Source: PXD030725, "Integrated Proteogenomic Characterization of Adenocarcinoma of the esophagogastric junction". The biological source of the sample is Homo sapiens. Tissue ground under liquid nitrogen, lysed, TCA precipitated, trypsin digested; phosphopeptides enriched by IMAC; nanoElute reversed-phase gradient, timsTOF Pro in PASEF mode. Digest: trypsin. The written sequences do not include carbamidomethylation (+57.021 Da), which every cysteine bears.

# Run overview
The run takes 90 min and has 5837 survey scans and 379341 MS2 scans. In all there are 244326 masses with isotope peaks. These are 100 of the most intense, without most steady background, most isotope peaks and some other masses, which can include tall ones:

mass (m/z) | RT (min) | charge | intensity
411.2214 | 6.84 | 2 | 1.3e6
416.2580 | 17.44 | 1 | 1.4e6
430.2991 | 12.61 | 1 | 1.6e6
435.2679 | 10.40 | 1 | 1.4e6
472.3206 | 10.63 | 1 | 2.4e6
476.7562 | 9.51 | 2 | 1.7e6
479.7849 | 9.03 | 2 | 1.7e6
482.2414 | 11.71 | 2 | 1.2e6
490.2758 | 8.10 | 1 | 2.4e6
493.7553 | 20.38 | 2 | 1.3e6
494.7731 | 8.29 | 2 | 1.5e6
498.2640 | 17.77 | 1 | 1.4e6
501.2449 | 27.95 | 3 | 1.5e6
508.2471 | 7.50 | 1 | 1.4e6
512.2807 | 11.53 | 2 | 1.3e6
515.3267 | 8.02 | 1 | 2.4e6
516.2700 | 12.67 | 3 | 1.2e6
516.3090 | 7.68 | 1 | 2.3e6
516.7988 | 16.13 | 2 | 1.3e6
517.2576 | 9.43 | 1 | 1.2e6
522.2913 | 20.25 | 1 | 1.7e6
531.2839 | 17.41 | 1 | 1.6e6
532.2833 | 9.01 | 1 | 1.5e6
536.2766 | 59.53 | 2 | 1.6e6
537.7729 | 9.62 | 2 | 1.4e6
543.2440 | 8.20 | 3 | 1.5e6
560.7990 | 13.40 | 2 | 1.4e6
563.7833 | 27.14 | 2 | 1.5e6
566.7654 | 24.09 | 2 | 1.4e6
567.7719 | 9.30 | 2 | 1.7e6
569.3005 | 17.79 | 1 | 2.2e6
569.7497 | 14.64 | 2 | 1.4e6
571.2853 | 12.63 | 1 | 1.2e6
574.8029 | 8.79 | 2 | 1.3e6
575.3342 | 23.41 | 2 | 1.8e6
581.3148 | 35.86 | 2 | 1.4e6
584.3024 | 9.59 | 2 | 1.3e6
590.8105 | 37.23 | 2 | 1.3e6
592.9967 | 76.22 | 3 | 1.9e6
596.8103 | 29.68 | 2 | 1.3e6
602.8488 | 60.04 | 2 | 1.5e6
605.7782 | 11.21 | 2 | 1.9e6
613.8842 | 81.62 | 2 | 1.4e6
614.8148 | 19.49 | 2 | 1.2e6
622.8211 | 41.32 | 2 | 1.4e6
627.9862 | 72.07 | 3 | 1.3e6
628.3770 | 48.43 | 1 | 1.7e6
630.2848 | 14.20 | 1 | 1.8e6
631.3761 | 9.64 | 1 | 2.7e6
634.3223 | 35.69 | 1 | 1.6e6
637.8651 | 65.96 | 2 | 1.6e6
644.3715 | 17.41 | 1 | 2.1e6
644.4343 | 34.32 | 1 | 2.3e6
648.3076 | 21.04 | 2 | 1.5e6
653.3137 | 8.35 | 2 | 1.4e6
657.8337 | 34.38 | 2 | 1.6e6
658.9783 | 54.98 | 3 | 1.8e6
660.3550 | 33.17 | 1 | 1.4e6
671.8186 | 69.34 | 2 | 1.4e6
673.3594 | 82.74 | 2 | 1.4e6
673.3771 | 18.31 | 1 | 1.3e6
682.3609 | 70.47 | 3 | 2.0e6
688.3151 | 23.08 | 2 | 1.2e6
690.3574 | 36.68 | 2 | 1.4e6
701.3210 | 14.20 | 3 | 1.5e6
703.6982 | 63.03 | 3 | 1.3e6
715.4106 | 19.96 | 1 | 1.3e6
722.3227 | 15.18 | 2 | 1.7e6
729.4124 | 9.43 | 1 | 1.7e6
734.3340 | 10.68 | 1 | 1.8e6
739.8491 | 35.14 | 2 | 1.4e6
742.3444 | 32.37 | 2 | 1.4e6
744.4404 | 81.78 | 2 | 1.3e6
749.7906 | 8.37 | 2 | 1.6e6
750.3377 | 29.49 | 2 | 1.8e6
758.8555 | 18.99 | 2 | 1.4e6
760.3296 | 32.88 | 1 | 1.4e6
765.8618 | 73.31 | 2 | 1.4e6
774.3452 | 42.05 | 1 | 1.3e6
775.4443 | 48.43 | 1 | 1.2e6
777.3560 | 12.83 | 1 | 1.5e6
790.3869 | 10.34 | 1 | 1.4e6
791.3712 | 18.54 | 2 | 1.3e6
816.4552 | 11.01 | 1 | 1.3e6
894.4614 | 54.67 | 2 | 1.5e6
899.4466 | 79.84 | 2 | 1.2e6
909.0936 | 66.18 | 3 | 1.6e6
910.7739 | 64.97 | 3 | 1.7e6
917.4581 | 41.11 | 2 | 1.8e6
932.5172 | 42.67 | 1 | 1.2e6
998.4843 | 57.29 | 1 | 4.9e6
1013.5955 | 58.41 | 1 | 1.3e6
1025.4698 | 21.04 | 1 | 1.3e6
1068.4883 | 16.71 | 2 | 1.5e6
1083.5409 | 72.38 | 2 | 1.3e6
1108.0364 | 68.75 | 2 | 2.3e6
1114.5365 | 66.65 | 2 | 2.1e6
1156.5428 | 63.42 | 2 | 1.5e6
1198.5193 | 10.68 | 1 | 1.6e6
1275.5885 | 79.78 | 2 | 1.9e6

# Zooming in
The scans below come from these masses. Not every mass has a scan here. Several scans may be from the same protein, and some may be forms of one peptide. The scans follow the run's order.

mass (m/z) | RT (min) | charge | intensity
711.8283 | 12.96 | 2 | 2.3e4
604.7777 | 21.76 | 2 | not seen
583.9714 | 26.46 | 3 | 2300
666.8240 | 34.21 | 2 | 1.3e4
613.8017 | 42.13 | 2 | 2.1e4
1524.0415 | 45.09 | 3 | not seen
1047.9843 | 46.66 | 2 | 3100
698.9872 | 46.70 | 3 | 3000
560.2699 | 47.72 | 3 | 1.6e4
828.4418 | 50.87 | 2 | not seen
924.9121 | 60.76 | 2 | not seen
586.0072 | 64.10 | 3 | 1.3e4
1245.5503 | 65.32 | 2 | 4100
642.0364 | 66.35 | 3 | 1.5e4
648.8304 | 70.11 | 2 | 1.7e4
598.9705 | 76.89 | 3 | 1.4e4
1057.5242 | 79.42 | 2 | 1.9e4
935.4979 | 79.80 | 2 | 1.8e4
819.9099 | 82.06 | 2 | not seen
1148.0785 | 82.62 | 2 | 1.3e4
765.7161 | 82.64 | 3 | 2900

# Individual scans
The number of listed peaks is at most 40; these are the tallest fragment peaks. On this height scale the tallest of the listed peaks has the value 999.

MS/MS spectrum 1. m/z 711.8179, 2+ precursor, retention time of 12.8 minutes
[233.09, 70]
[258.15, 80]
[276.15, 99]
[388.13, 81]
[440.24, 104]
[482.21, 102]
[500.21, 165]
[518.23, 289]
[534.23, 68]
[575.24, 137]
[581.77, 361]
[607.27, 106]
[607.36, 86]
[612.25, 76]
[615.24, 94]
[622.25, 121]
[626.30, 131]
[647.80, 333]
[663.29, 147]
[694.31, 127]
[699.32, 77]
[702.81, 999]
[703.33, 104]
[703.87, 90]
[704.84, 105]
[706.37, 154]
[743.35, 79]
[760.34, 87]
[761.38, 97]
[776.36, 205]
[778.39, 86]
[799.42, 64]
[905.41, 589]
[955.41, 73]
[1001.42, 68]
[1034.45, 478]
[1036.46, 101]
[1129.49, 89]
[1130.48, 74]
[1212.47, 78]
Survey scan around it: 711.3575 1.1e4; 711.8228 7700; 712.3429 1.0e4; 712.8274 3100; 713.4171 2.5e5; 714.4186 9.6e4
Peak assignments:
  276.15 y2 +EK
  534.23 y4 +EE
  663.29 y5 +E
  776.36 y6 +L
  905.41 y7 +E
  1034.45 y8 +E
  581.77 y9 2+ +K
  518.23 b4
  760.34 b6 +EL
  258.15 y2-H2O
  500.21 b4-H2O
  1001.42 b8-NH3
  1129.49 b9-H2O
  1130.48 b9-NH3
  702.81 precursor-H2O 2+
  388.13 EEE internal
Best candidate: EMKEELEEEEK
Reliability: very high, 99%
Protein: Rhomboid-related protein 2 (RHBDL2, Q9NX52)

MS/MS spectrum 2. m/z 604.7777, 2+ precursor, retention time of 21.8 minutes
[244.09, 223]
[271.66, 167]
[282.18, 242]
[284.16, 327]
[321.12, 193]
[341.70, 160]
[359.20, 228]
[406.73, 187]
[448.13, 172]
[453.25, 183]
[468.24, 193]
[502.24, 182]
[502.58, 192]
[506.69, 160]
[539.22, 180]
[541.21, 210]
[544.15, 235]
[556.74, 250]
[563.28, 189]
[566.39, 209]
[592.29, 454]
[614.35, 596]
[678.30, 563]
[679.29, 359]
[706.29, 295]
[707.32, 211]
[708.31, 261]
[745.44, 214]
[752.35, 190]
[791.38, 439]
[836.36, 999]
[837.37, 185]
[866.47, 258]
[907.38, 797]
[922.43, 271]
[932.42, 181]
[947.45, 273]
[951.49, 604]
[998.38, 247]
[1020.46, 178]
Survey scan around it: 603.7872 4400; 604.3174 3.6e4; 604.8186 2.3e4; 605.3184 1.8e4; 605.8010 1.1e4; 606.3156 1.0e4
Peak assignments:
  592.29 y5
  707.32 y6 +D
  836.36 y7 +E
  907.38 y8 +A
  1020.46 y9 +L
  502.24 y9-NH3 2+
  284.16 b3-H2O
Best candidate: TSLAEDSCLGR
Reliability: very high, 99%
Protein: Nuclear factor of activated T-cells, cytoplasmic 2 (NFATC2, Q13469)

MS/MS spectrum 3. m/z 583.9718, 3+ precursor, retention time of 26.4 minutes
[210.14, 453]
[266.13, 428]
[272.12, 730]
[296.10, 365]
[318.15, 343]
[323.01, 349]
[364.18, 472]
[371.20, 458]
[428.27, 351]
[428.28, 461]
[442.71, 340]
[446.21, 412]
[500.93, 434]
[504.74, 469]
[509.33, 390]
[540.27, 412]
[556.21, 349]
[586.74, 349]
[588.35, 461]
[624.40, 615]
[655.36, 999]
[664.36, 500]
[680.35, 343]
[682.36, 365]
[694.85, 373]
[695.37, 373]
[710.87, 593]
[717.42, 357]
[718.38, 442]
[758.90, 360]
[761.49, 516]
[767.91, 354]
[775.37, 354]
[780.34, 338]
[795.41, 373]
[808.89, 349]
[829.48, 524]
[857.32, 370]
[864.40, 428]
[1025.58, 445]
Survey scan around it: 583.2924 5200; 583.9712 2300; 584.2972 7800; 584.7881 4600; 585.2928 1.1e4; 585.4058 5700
Peak assignments:
  428.28 y4
  624.40 y6 +PV
  1025.58 y9 +TYH
  655.36 y11 2+ +HF
  767.91 y13 2+ +PQ
  710.87 y12-NH3 2+
  758.90 y13-H2O 2+
Best candidate: SQPQHFTYHPVPAIK
Reliability: high, 90%
Protein: Nuclear factor of activated T-cells, cytoplasmic 2 (NFATC2, Q13469)

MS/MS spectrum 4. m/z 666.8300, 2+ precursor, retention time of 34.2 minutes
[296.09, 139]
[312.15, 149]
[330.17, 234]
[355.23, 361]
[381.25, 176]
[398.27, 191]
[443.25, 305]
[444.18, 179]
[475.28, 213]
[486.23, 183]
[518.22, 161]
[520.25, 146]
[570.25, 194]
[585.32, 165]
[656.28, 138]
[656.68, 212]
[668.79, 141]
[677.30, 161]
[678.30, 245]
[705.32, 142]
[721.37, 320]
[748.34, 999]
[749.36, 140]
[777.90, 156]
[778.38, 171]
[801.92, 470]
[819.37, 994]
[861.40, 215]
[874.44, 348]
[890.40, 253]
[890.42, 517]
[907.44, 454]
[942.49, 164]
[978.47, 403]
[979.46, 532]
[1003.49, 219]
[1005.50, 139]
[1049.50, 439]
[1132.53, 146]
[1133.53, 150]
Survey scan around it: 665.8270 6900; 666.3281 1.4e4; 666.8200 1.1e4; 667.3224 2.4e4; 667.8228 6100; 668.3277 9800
Peak assignments:
  677.30 y5
  748.34 y6 +A
  819.37 y7 +A
  890.42 y8 +A
  1003.49 y9 +L
  1132.53 y10 +E
  330.17 b3 +LSE
  443.25 b4 +L
  585.32 b6 +AA
  312.15 b3-H2O
  1133.53 y10 isotope
Best candidate: LSELAAADNCLR
Reliability: very high, 99%
Protein: Leucine-rich repeat-containing protein 47 (LRRC47, Q8N1G4)

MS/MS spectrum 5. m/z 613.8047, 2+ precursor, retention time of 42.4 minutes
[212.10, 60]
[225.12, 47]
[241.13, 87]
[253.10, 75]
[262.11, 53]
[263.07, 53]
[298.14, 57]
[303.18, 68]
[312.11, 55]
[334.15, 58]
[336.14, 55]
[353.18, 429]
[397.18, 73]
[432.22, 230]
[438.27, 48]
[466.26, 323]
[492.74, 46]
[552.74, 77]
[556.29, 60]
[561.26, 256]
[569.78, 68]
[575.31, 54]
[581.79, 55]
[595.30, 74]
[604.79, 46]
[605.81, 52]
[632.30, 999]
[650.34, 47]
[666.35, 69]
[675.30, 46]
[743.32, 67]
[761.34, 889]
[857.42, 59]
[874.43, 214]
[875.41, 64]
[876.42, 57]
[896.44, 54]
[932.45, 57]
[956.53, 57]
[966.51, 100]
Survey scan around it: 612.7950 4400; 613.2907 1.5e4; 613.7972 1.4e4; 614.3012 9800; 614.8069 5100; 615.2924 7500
Peak assignments:
  303.18 y2 +QR
  432.22 y3 +E
  561.26 y4 +E
  632.30 y5 +A
  761.34 y6 +E
  874.43 y7 +L
  225.12 b2 +(pyro)-QL
  353.18 b3 +Q
  466.26 b4 +L
  595.30 b5 +E
  666.35 b6 +A
  743.32 y6-H2O
  492.74 y8-H2O 2+
  604.79 precursor-H2O 2+
Best candidate: (pyro)-QLQLEAEEQR
Reliability: very high, 99%
Protein: Leucine-rich repeat-containing protein 47 (LRRC47, Q8N1G4)

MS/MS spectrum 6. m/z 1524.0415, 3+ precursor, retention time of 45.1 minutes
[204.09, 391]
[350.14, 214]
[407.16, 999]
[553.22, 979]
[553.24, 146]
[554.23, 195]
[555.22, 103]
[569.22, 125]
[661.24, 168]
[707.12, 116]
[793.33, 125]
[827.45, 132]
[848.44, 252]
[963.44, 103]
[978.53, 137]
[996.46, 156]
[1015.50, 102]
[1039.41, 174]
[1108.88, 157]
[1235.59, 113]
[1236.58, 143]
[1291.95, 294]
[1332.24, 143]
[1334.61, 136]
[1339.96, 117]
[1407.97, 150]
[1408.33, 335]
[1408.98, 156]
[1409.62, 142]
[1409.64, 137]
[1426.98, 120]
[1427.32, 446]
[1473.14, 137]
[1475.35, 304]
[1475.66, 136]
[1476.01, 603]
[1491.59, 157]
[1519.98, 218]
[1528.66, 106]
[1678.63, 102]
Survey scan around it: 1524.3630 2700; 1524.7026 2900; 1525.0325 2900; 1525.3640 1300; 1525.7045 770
Peak assignments: nothing assigned
Best candidate: not identified

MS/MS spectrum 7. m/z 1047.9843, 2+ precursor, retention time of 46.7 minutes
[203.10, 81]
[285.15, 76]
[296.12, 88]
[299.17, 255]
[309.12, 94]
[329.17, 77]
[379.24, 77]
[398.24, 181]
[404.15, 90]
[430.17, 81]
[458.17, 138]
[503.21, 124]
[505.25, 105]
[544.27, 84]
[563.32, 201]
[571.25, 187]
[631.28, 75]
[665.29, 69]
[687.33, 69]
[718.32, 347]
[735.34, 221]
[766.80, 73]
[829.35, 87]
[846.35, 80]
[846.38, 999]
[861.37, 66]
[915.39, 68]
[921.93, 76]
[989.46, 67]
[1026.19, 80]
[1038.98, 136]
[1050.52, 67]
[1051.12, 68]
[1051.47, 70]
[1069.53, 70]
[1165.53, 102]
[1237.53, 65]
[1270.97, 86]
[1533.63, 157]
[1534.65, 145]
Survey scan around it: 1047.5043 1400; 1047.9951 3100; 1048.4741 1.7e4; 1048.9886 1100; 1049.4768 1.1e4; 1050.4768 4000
Peak assignments:
  1165.53 y10
  203.10 b2 +TT
  503.21 b5 +DGQ
  631.28 b6 +Q
  1038.98 precursor-H2O 2+
Best candidate: TTDGQQIWEMEATVDKDK
Reliability: low, 60%
Protein: Nuclear factor of activated T-cells, cytoplasmic 2 (NFATC2, Q13469), if the peptide is right

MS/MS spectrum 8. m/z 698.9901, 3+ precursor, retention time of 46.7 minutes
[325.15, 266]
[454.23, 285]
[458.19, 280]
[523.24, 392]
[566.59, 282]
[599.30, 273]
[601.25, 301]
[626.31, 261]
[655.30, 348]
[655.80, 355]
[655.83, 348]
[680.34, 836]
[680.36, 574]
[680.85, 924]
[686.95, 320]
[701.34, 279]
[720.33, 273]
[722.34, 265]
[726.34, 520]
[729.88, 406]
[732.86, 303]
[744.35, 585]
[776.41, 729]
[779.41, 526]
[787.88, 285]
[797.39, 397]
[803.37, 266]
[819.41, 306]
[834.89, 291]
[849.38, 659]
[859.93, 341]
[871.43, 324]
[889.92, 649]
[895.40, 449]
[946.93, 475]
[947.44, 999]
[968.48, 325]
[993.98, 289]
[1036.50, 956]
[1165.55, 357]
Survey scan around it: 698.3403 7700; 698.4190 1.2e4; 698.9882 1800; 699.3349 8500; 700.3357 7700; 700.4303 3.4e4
Peak assignments:
  776.41 y7
  1036.50 y9 +ME
  1165.55 y10 +E
  732.86 y12 2+ +IW
  946.93 y16 2+
  744.35 b7
  787.88 y13-H2O 2+
  726.34 b7-H2O
  947.44 y16 2+ isotope
Best candidate: TTDGQQIWEMEATVDKDK
Reliability: high, 90%
Protein: Nuclear factor of activated T-cells, cytoplasmic 2 (NFATC2, Q13469)

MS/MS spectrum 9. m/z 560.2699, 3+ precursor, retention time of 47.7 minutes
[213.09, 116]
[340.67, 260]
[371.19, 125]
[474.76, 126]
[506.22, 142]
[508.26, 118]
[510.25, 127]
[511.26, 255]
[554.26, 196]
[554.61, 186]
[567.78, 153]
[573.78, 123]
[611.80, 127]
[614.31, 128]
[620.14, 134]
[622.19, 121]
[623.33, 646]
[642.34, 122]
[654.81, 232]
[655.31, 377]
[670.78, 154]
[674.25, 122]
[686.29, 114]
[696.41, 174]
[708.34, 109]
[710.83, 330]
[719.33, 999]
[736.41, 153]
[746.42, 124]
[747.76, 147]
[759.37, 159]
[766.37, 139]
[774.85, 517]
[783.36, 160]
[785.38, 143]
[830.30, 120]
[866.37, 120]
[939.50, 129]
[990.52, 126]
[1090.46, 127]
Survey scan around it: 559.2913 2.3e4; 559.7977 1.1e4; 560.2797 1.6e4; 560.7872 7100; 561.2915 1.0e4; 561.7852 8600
Peak assignments:
  510.25 y4
  623.33 y5 +L
  736.41 y6 +L
  567.78 y9 2+ +CTH
  654.81 y11 2+ +SS
  719.33 y12 2+ +E
  783.36 y13 2+ +Q
  371.19 b3 +LQE
  710.83 y12-NH3 2+
  774.85 y13-NH3 2+
  554.26 precursor-H2O 3+
  554.61 precursor-NH3 3+
Best candidate: LQESSCTHLLGFMR
Reliability: very high, 99%
Protein: RAD50-interacting protein 1 (RINT1, Q6NUQ1)

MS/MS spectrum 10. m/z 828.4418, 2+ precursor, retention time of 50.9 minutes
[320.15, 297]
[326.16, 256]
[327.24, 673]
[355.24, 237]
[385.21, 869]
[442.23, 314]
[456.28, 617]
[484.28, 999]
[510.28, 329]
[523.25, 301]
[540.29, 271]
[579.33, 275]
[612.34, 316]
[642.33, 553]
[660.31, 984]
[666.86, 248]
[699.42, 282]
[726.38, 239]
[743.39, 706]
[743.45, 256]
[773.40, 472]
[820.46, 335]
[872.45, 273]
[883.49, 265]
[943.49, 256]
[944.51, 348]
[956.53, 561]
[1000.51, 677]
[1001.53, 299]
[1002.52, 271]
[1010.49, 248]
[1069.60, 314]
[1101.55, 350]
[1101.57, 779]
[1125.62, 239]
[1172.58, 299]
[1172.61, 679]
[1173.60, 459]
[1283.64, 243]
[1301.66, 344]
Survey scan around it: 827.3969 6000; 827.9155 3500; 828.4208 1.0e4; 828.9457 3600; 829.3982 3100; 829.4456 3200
Peak assignments:
  523.25 y5
  660.31 y6 +H
  773.40 y7 +I
  872.45 y8 +V
  943.49 y9 +A
  1000.51 y10 +G
  1101.57 y11 +T
  1172.61 y12 +A
  1301.66 y13 +E
  743.39 y15 2+ +AI
  355.24 b4
  484.28 b5 +E
  883.49 b10
  1283.64 y13-H2O
  642.33 y13-H2O 2+
  327.24 a4
  456.28 a5
  385.21 AAIE internal
Best candidate: VAAIEATGAVIHFGN(deam)GK
Reliability: moderate, 70%
Protein: Dynein axonemal assembly factor 5 (DNAAF5, Q86Y56), if the peptide is right

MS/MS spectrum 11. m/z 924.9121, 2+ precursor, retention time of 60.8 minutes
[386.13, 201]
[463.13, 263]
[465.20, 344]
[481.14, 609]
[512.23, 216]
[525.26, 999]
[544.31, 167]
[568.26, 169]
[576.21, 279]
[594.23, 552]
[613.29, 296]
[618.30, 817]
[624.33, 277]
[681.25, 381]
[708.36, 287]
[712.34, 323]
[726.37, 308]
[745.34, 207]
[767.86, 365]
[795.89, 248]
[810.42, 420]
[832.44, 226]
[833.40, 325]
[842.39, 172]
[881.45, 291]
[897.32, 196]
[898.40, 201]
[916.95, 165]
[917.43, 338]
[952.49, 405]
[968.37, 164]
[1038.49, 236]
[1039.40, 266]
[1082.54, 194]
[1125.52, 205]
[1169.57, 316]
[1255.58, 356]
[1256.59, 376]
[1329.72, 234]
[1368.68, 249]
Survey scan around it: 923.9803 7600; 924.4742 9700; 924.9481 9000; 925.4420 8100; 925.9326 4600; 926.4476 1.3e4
Peak assignments:
  525.26 y4
  624.33 y5 +V
  810.42 y6 +W
  881.45 y7 +A
  952.49 y8 +A
  1255.58 y11 +SSE
  1368.68 y12 +L
  481.14 b4
  594.23 b5 +L
  681.25 b6 +S
  897.32 b8 +SE
  968.37 b9 +A
  1039.40 b10 +A
  842.39 y15-H2O 2+
  463.13 b4-H2O
  576.21 b5-H2O
  1256.59 y11 isotope
Best candidate: M(ox)DSMLSSEAAWVSQYK
Reliability: moderate, 75%
Runners-up: MDSM(ox)LSSEAAWVSQYK, very low, 25%
Too few site-determining ions to place the modification firmly.
Protein: RAD50-interacting protein 1 (RINT1, Q6NUQ1)

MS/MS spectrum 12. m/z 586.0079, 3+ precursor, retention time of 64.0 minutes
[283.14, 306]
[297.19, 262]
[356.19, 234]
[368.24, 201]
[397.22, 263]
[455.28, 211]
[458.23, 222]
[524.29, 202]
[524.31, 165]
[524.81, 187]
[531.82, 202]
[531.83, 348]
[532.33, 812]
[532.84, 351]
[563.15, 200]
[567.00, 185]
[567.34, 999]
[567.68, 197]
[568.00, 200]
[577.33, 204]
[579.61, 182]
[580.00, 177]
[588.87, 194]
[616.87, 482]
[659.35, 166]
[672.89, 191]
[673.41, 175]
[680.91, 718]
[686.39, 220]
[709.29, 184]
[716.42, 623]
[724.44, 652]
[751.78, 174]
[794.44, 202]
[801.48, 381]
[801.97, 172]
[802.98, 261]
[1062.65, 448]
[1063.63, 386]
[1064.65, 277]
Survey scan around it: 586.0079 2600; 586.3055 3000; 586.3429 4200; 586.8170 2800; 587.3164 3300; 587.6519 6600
Peak assignments:
  724.44 y6
  1062.65 y9 +PQL
  531.83 y9 2+
  616.87 y11 2+ +GL
  680.91 y12 2+ +Q
  716.42 y13 2+ +A
  801.48 y15 2+ +GL
  567.00 y16 3+ +P
  524.29 b6
  580.00 precursor-H2O 3+
Best candidate: GPGLAQGLPQLHSLVLR
Reliability: high, 90%
Protein: Leucine-rich repeat-containing protein 47 (LRRC47, Q8N1G4)

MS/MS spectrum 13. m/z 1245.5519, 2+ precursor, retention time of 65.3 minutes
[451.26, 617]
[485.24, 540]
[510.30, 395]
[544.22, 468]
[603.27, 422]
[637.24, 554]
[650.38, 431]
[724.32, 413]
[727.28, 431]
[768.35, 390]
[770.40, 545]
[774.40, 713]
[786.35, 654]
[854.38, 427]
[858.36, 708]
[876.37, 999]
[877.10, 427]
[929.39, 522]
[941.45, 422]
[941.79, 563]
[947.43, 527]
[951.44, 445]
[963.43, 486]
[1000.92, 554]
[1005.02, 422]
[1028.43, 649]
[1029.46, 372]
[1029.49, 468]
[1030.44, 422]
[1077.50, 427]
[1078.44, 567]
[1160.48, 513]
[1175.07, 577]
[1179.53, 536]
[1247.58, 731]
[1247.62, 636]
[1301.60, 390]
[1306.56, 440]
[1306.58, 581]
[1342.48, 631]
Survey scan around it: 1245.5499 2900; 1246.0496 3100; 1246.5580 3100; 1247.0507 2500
Peak assignments:
  451.26 y3 +LYR
  854.38 y6 +CQD
  1028.43 y8 +SS
  876.37 b8
  947.43 b9 +A
  1078.44 b10 +M
  1306.56 b12 +VE
  858.36 b8-H2O
  929.39 b9-H2O
  1160.48 b11-NH3
Best candidate: AQETMDSLAMVEGVSSCQDLYR
Reliability: high, 90%
Protein: Dynein axonemal assembly factor 5 (DNAAF5, Q86Y56)

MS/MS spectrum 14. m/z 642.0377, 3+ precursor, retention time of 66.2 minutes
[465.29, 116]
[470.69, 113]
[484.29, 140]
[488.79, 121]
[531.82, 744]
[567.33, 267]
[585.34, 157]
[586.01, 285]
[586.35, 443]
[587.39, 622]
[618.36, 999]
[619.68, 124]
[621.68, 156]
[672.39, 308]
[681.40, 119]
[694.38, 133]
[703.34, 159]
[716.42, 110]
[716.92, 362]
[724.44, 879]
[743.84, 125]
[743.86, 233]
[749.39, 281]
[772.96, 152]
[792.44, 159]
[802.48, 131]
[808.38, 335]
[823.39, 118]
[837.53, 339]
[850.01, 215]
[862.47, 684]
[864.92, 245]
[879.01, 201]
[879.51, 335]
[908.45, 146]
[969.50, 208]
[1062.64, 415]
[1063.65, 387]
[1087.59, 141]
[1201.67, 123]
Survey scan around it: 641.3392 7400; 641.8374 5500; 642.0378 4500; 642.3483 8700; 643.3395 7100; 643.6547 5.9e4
Relative to scan 12, the neutral mass is about 168.09 Da heavier. The peaks in common include scan 12's y6, y9, y9 2+ and y13 2+.
Peak assignments:
  587.39 y5
  724.44 y6 +H
  837.53 y7 +L
  1062.64 y9 +PQ
  531.82 y9 2+
  716.42 y13 2+
  772.96 y14 2+ +L
  850.01 y16 2+ +PG
  586.01 y17 3+ +G
  618.36 y18 3+ +P
  749.39 b9
  862.47 b10 +L
  1087.59 b12 +PQ
  672.39 y12-NH3 2+
  586.35 y17 3+ isotope
Best candidate: APGPGLAQGLPQLHSLVLR
Reliability: high, 90%
Protein: Leucine-rich repeat-containing protein 47 (LRRC47, Q8N1G4)

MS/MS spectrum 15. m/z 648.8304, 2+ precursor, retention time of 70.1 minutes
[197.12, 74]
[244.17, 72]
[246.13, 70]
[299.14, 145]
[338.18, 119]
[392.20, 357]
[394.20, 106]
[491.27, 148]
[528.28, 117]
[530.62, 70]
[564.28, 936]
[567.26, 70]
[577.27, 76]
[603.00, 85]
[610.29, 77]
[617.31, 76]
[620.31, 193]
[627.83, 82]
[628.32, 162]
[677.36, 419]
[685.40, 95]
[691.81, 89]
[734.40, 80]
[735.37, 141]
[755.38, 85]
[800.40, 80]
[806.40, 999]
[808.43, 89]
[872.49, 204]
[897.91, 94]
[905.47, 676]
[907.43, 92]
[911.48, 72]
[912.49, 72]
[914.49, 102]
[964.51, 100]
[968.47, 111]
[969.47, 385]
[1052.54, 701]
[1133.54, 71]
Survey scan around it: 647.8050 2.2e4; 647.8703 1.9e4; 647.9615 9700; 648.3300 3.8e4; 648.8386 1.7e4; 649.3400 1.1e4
Peak assignments:
  338.18 y2 +YR
  564.28 y4 +PE
  677.36 y5 +I
  806.40 y6 +E
  905.47 y7 +V
  1052.54 y8 +F
  392.20 b3 +MLF
  491.27 b4 +V
  620.31 b5 +E
Best candidate: MLFVEIPEYR
Reliability: very high, 99%
Protein: Nuclear factor of activated T-cells, cytoplasmic 2 (NFATC2, Q13469)

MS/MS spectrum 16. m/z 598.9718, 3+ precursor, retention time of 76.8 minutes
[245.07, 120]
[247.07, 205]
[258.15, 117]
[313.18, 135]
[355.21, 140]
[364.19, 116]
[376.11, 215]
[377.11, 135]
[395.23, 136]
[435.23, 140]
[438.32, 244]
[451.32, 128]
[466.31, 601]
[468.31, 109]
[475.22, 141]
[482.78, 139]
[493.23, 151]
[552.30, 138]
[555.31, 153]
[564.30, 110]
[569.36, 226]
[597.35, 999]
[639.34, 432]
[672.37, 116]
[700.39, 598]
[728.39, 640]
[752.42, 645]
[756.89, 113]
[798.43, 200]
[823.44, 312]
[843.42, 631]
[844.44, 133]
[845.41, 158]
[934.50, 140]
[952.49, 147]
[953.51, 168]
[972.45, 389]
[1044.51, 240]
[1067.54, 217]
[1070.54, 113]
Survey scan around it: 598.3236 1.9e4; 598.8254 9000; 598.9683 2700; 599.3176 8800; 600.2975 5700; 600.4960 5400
Peak assignments:
  552.30 y4
  639.34 y5 +S
  752.42 y6 +L
  823.44 y7 +A
  952.49 y8 +E
  1067.54 y9 +D
  466.31 b4
  597.35 b5 +M
  728.39 b6 +M
  843.42 b7 +D
  972.45 b8 +E
  934.50 y8-H2O
  569.36 a5
  700.39 a6
  376.11 MDE internal
  493.23 SYLE internal
Best candidate: RLPVMMDEALSYLEK
Reliability: very high, 99%
Protein: Dolichyl-phosphate beta-glucosyltransferase (ALG5, Q9Y673)

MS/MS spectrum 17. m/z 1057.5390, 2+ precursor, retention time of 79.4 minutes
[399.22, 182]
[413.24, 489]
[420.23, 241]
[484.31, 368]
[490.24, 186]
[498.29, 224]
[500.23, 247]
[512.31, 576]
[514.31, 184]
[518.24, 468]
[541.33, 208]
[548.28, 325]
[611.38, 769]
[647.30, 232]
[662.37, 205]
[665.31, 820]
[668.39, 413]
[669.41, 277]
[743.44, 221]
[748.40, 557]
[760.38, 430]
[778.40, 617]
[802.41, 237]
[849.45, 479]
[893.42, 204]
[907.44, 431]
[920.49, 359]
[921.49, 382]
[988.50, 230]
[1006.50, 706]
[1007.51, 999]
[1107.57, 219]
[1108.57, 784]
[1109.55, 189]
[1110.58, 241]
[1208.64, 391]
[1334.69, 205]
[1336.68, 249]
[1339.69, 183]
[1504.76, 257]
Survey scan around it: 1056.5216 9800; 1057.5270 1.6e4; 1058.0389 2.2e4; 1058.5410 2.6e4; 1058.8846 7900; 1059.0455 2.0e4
Peak assignments:
  420.23 y3 +ICK
  548.28 y4 +Q
  748.40 y6 +SL
  849.45 y7 +T
  920.49 y8 +A
  1007.51 y9 +S
  1108.57 y10 +T
  1336.68 y12 +EV
  518.24 b5
  665.31 b6 +F
  778.40 b7 +L
  907.44 b8 +E
  1006.50 b9 +V
  1107.57 b10 +T
  500.23 b5-H2O
  647.30 b6-H2O
  760.38 b7-H2O
  988.50 b9-H2O
  921.49 y8 isotope
Best candidate: TTSDLFLEVTSATSLQICK
Reliability: very high, 99%
Protein: Leucine-rich repeat-containing protein 47 (LRRC47, Q8N1G4)
Probably co-isolated: LGELVVGPYDNTVVLEELR (2+, m/z 1058.07): b4 413.24, b5 512.31, b6 611.38, b7 668.39, y13 1504.76

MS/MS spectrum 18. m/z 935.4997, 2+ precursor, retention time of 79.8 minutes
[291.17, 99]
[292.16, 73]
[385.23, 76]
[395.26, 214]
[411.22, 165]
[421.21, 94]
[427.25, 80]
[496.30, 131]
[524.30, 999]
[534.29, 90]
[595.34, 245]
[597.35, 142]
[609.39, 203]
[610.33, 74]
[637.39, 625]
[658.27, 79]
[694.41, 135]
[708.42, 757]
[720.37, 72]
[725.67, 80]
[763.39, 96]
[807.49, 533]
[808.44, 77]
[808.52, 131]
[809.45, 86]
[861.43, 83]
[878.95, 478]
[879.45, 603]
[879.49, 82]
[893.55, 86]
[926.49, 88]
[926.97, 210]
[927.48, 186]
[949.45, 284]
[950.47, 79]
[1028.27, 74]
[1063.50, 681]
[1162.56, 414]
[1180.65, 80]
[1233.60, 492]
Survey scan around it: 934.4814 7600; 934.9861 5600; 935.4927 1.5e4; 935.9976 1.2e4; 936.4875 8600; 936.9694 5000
Peak assignments:
  291.17 y3 +GSK
  949.45 y8
  1063.50 y9 +N
  1162.56 y10 +V
  1233.60 y11 +A
  878.95 y16 2+
  395.26 b4
  524.30 b5 +E
  637.39 b6 +I
  708.42 b7 +A
  807.49 b8 +V
  609.39 a6
  926.49 precursor-H2O 2+
  411.22 PIAE internal
  595.34 PIAEIA internal
  879.45 y16 2+ isotope
Best candidate: IPIAEIAVNWTEIEGSK
Reliability: very high, 99%
Protein: Dolichyl-phosphate beta-glucosyltransferase (ALG5, Q9Y673)

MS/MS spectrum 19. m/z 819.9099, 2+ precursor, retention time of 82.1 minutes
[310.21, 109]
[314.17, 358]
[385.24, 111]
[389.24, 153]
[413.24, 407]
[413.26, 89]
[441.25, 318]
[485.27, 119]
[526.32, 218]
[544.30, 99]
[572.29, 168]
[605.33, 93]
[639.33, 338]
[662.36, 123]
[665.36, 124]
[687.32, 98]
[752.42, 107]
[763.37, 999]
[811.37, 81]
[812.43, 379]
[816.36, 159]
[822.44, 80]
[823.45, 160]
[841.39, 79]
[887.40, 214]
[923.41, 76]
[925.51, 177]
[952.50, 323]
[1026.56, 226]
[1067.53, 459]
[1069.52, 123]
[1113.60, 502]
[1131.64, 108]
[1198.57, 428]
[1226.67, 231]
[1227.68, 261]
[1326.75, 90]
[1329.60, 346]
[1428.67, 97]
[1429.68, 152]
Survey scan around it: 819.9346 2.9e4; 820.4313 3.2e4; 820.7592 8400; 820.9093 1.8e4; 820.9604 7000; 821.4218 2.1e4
Against scan 16, the neutral mass is about 156.09 Da lighter. The peaks in common include that scan's y5, y6, y7, y8 and y9. Shifted by that mass: that scan's b6 to 572.29 (b5 here), b7 to 687.32 (b6 here), b8 to 816.36 (b7 here).
Peak assignments:
  389.24 y3 +LEK
  639.33 y5 +SY
  752.42 y6 +L
  823.45 y7 +A
  952.50 y8 +E
  1067.53 y9 +D
  1198.57 y10 +M
  1329.60 y11 +M
  1428.67 y12 +V
  763.37 y13 2+ +P
  310.21 b3 +LPV
  441.25 b4 +M
  572.29 b5 +M
  687.32 b6 +D
  816.36 b7 +E
  887.40 b8 +A
  1069.52 b10-H2O
  413.26 a4
  544.30 a5
  314.17 EAL internal
  1429.68 y12 isotope
Best candidate: LPVMMDEALSYLEK
Reliability: very high, 99%
Protein: Dolichyl-phosphate beta-glucosyltransferase (ALG5, Q9Y673)

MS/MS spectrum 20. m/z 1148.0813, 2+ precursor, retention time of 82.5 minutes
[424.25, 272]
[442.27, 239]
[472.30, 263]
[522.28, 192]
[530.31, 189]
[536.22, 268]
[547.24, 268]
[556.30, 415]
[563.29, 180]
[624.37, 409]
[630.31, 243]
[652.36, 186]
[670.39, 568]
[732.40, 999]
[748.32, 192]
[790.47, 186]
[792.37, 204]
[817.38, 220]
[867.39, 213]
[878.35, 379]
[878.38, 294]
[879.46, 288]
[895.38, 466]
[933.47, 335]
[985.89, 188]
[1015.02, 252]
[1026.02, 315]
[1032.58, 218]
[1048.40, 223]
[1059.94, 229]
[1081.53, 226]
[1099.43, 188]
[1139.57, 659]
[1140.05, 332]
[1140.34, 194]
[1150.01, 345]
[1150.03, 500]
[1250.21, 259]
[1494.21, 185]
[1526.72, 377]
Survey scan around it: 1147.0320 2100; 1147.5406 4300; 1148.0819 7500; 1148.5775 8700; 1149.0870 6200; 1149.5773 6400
Peak assignments:
  732.40 y6
  1081.53 y9 +DSF
  442.27 b4
  424.25 b4-H2O
  652.36 b6-NH3
Best candidate: LQSLNLTGNCLDSFPAELFR
Reliability: high, 90%
Protein: Leucine-rich repeat-containing protein 47 (LRRC47, Q8N1G4)

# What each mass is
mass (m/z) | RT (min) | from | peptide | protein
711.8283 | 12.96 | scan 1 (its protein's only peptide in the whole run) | EMKEELEEEEK | RHBDL2 (rests on one peptide)
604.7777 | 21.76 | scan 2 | TSLAEDSCLGR | NFATC2
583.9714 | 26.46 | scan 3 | SQPQHFTYHPVPAIK | NFATC2
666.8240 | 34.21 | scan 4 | LSELAAADNCLR | LRRC47
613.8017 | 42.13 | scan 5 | (pyro)-QLQLEAEEQR | LRRC47
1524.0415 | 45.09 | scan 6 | unknown | -
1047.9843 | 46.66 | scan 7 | TTDGQQIWEMEATVDKDK (uncertain) | NFATC2, if the peptide is right
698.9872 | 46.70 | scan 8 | TTDGQQIWEMEATVDKDK | NFATC2
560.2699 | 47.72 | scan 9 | LQESSCTHLLGFMR | RINT1
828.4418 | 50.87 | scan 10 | VAAIEATGAVIHFGN(deam)GK (uncertain) | DNAAF5, if the peptide is right
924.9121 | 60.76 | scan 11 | M(ox)DSMLSSEAAWVSQYK (site uncertain) | RINT1
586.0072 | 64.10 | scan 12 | GPGLAQGLPQLHSLVLR | LRRC47
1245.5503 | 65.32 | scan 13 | AQETMDSLAMVEGVSSCQDLYR | DNAAF5
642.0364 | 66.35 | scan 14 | APGPGLAQGLPQLHSLVLR | LRRC47
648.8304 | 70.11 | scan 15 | MLFVEIPEYR | NFATC2
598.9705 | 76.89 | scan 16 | RLPVMMDEALSYLEK | ALG5
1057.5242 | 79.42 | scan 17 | TTSDLFLEVTSATSLQICK | LRRC47
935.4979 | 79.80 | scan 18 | IPIAEIAVNWTEIEGSK | ALG5
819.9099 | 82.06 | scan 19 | LPVMMDEALSYLEK | ALG5
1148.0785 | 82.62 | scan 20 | LQSLNLTGNCLDSFPAELFR | LRRC47
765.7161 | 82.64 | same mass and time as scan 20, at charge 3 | LQSLNLTGNCLDSFPAELFR | LRRC47

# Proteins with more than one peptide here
- Scans 2, 3, 8 and 15: 4 peptides of Nuclear factor of activated T-cells, cytoplasmic 2 (NFATC2, Q13469). These scans cover residues 224-234, 615-632, 637-646 and 668-682 of its 925 residues. Scan 7 may belong here too.
- Scans 4, 5, 12, 14, 17 and 20: 6 peptides of Leucine-rich repeat-containing protein 47 (LRRC47, Q8N1G4). These scans cover residues 65-83, 155-174, 181-192, 415-424 and 475-493 of its 583 residues.
- Scans 9 and 11: 2 peptides of RAD50-interacting protein 1 (RINT1, Q6NUQ1). These scans cover residues 201-214 and 450-465 of its 792 residues.
- Scans 16, 18 and 19: 3 peptides of Dolichyl-phosphate beta-glucosyltransferase (ALG5, Q9Y673). These scans cover residues 79-93 and 273-289 of its 324 residues.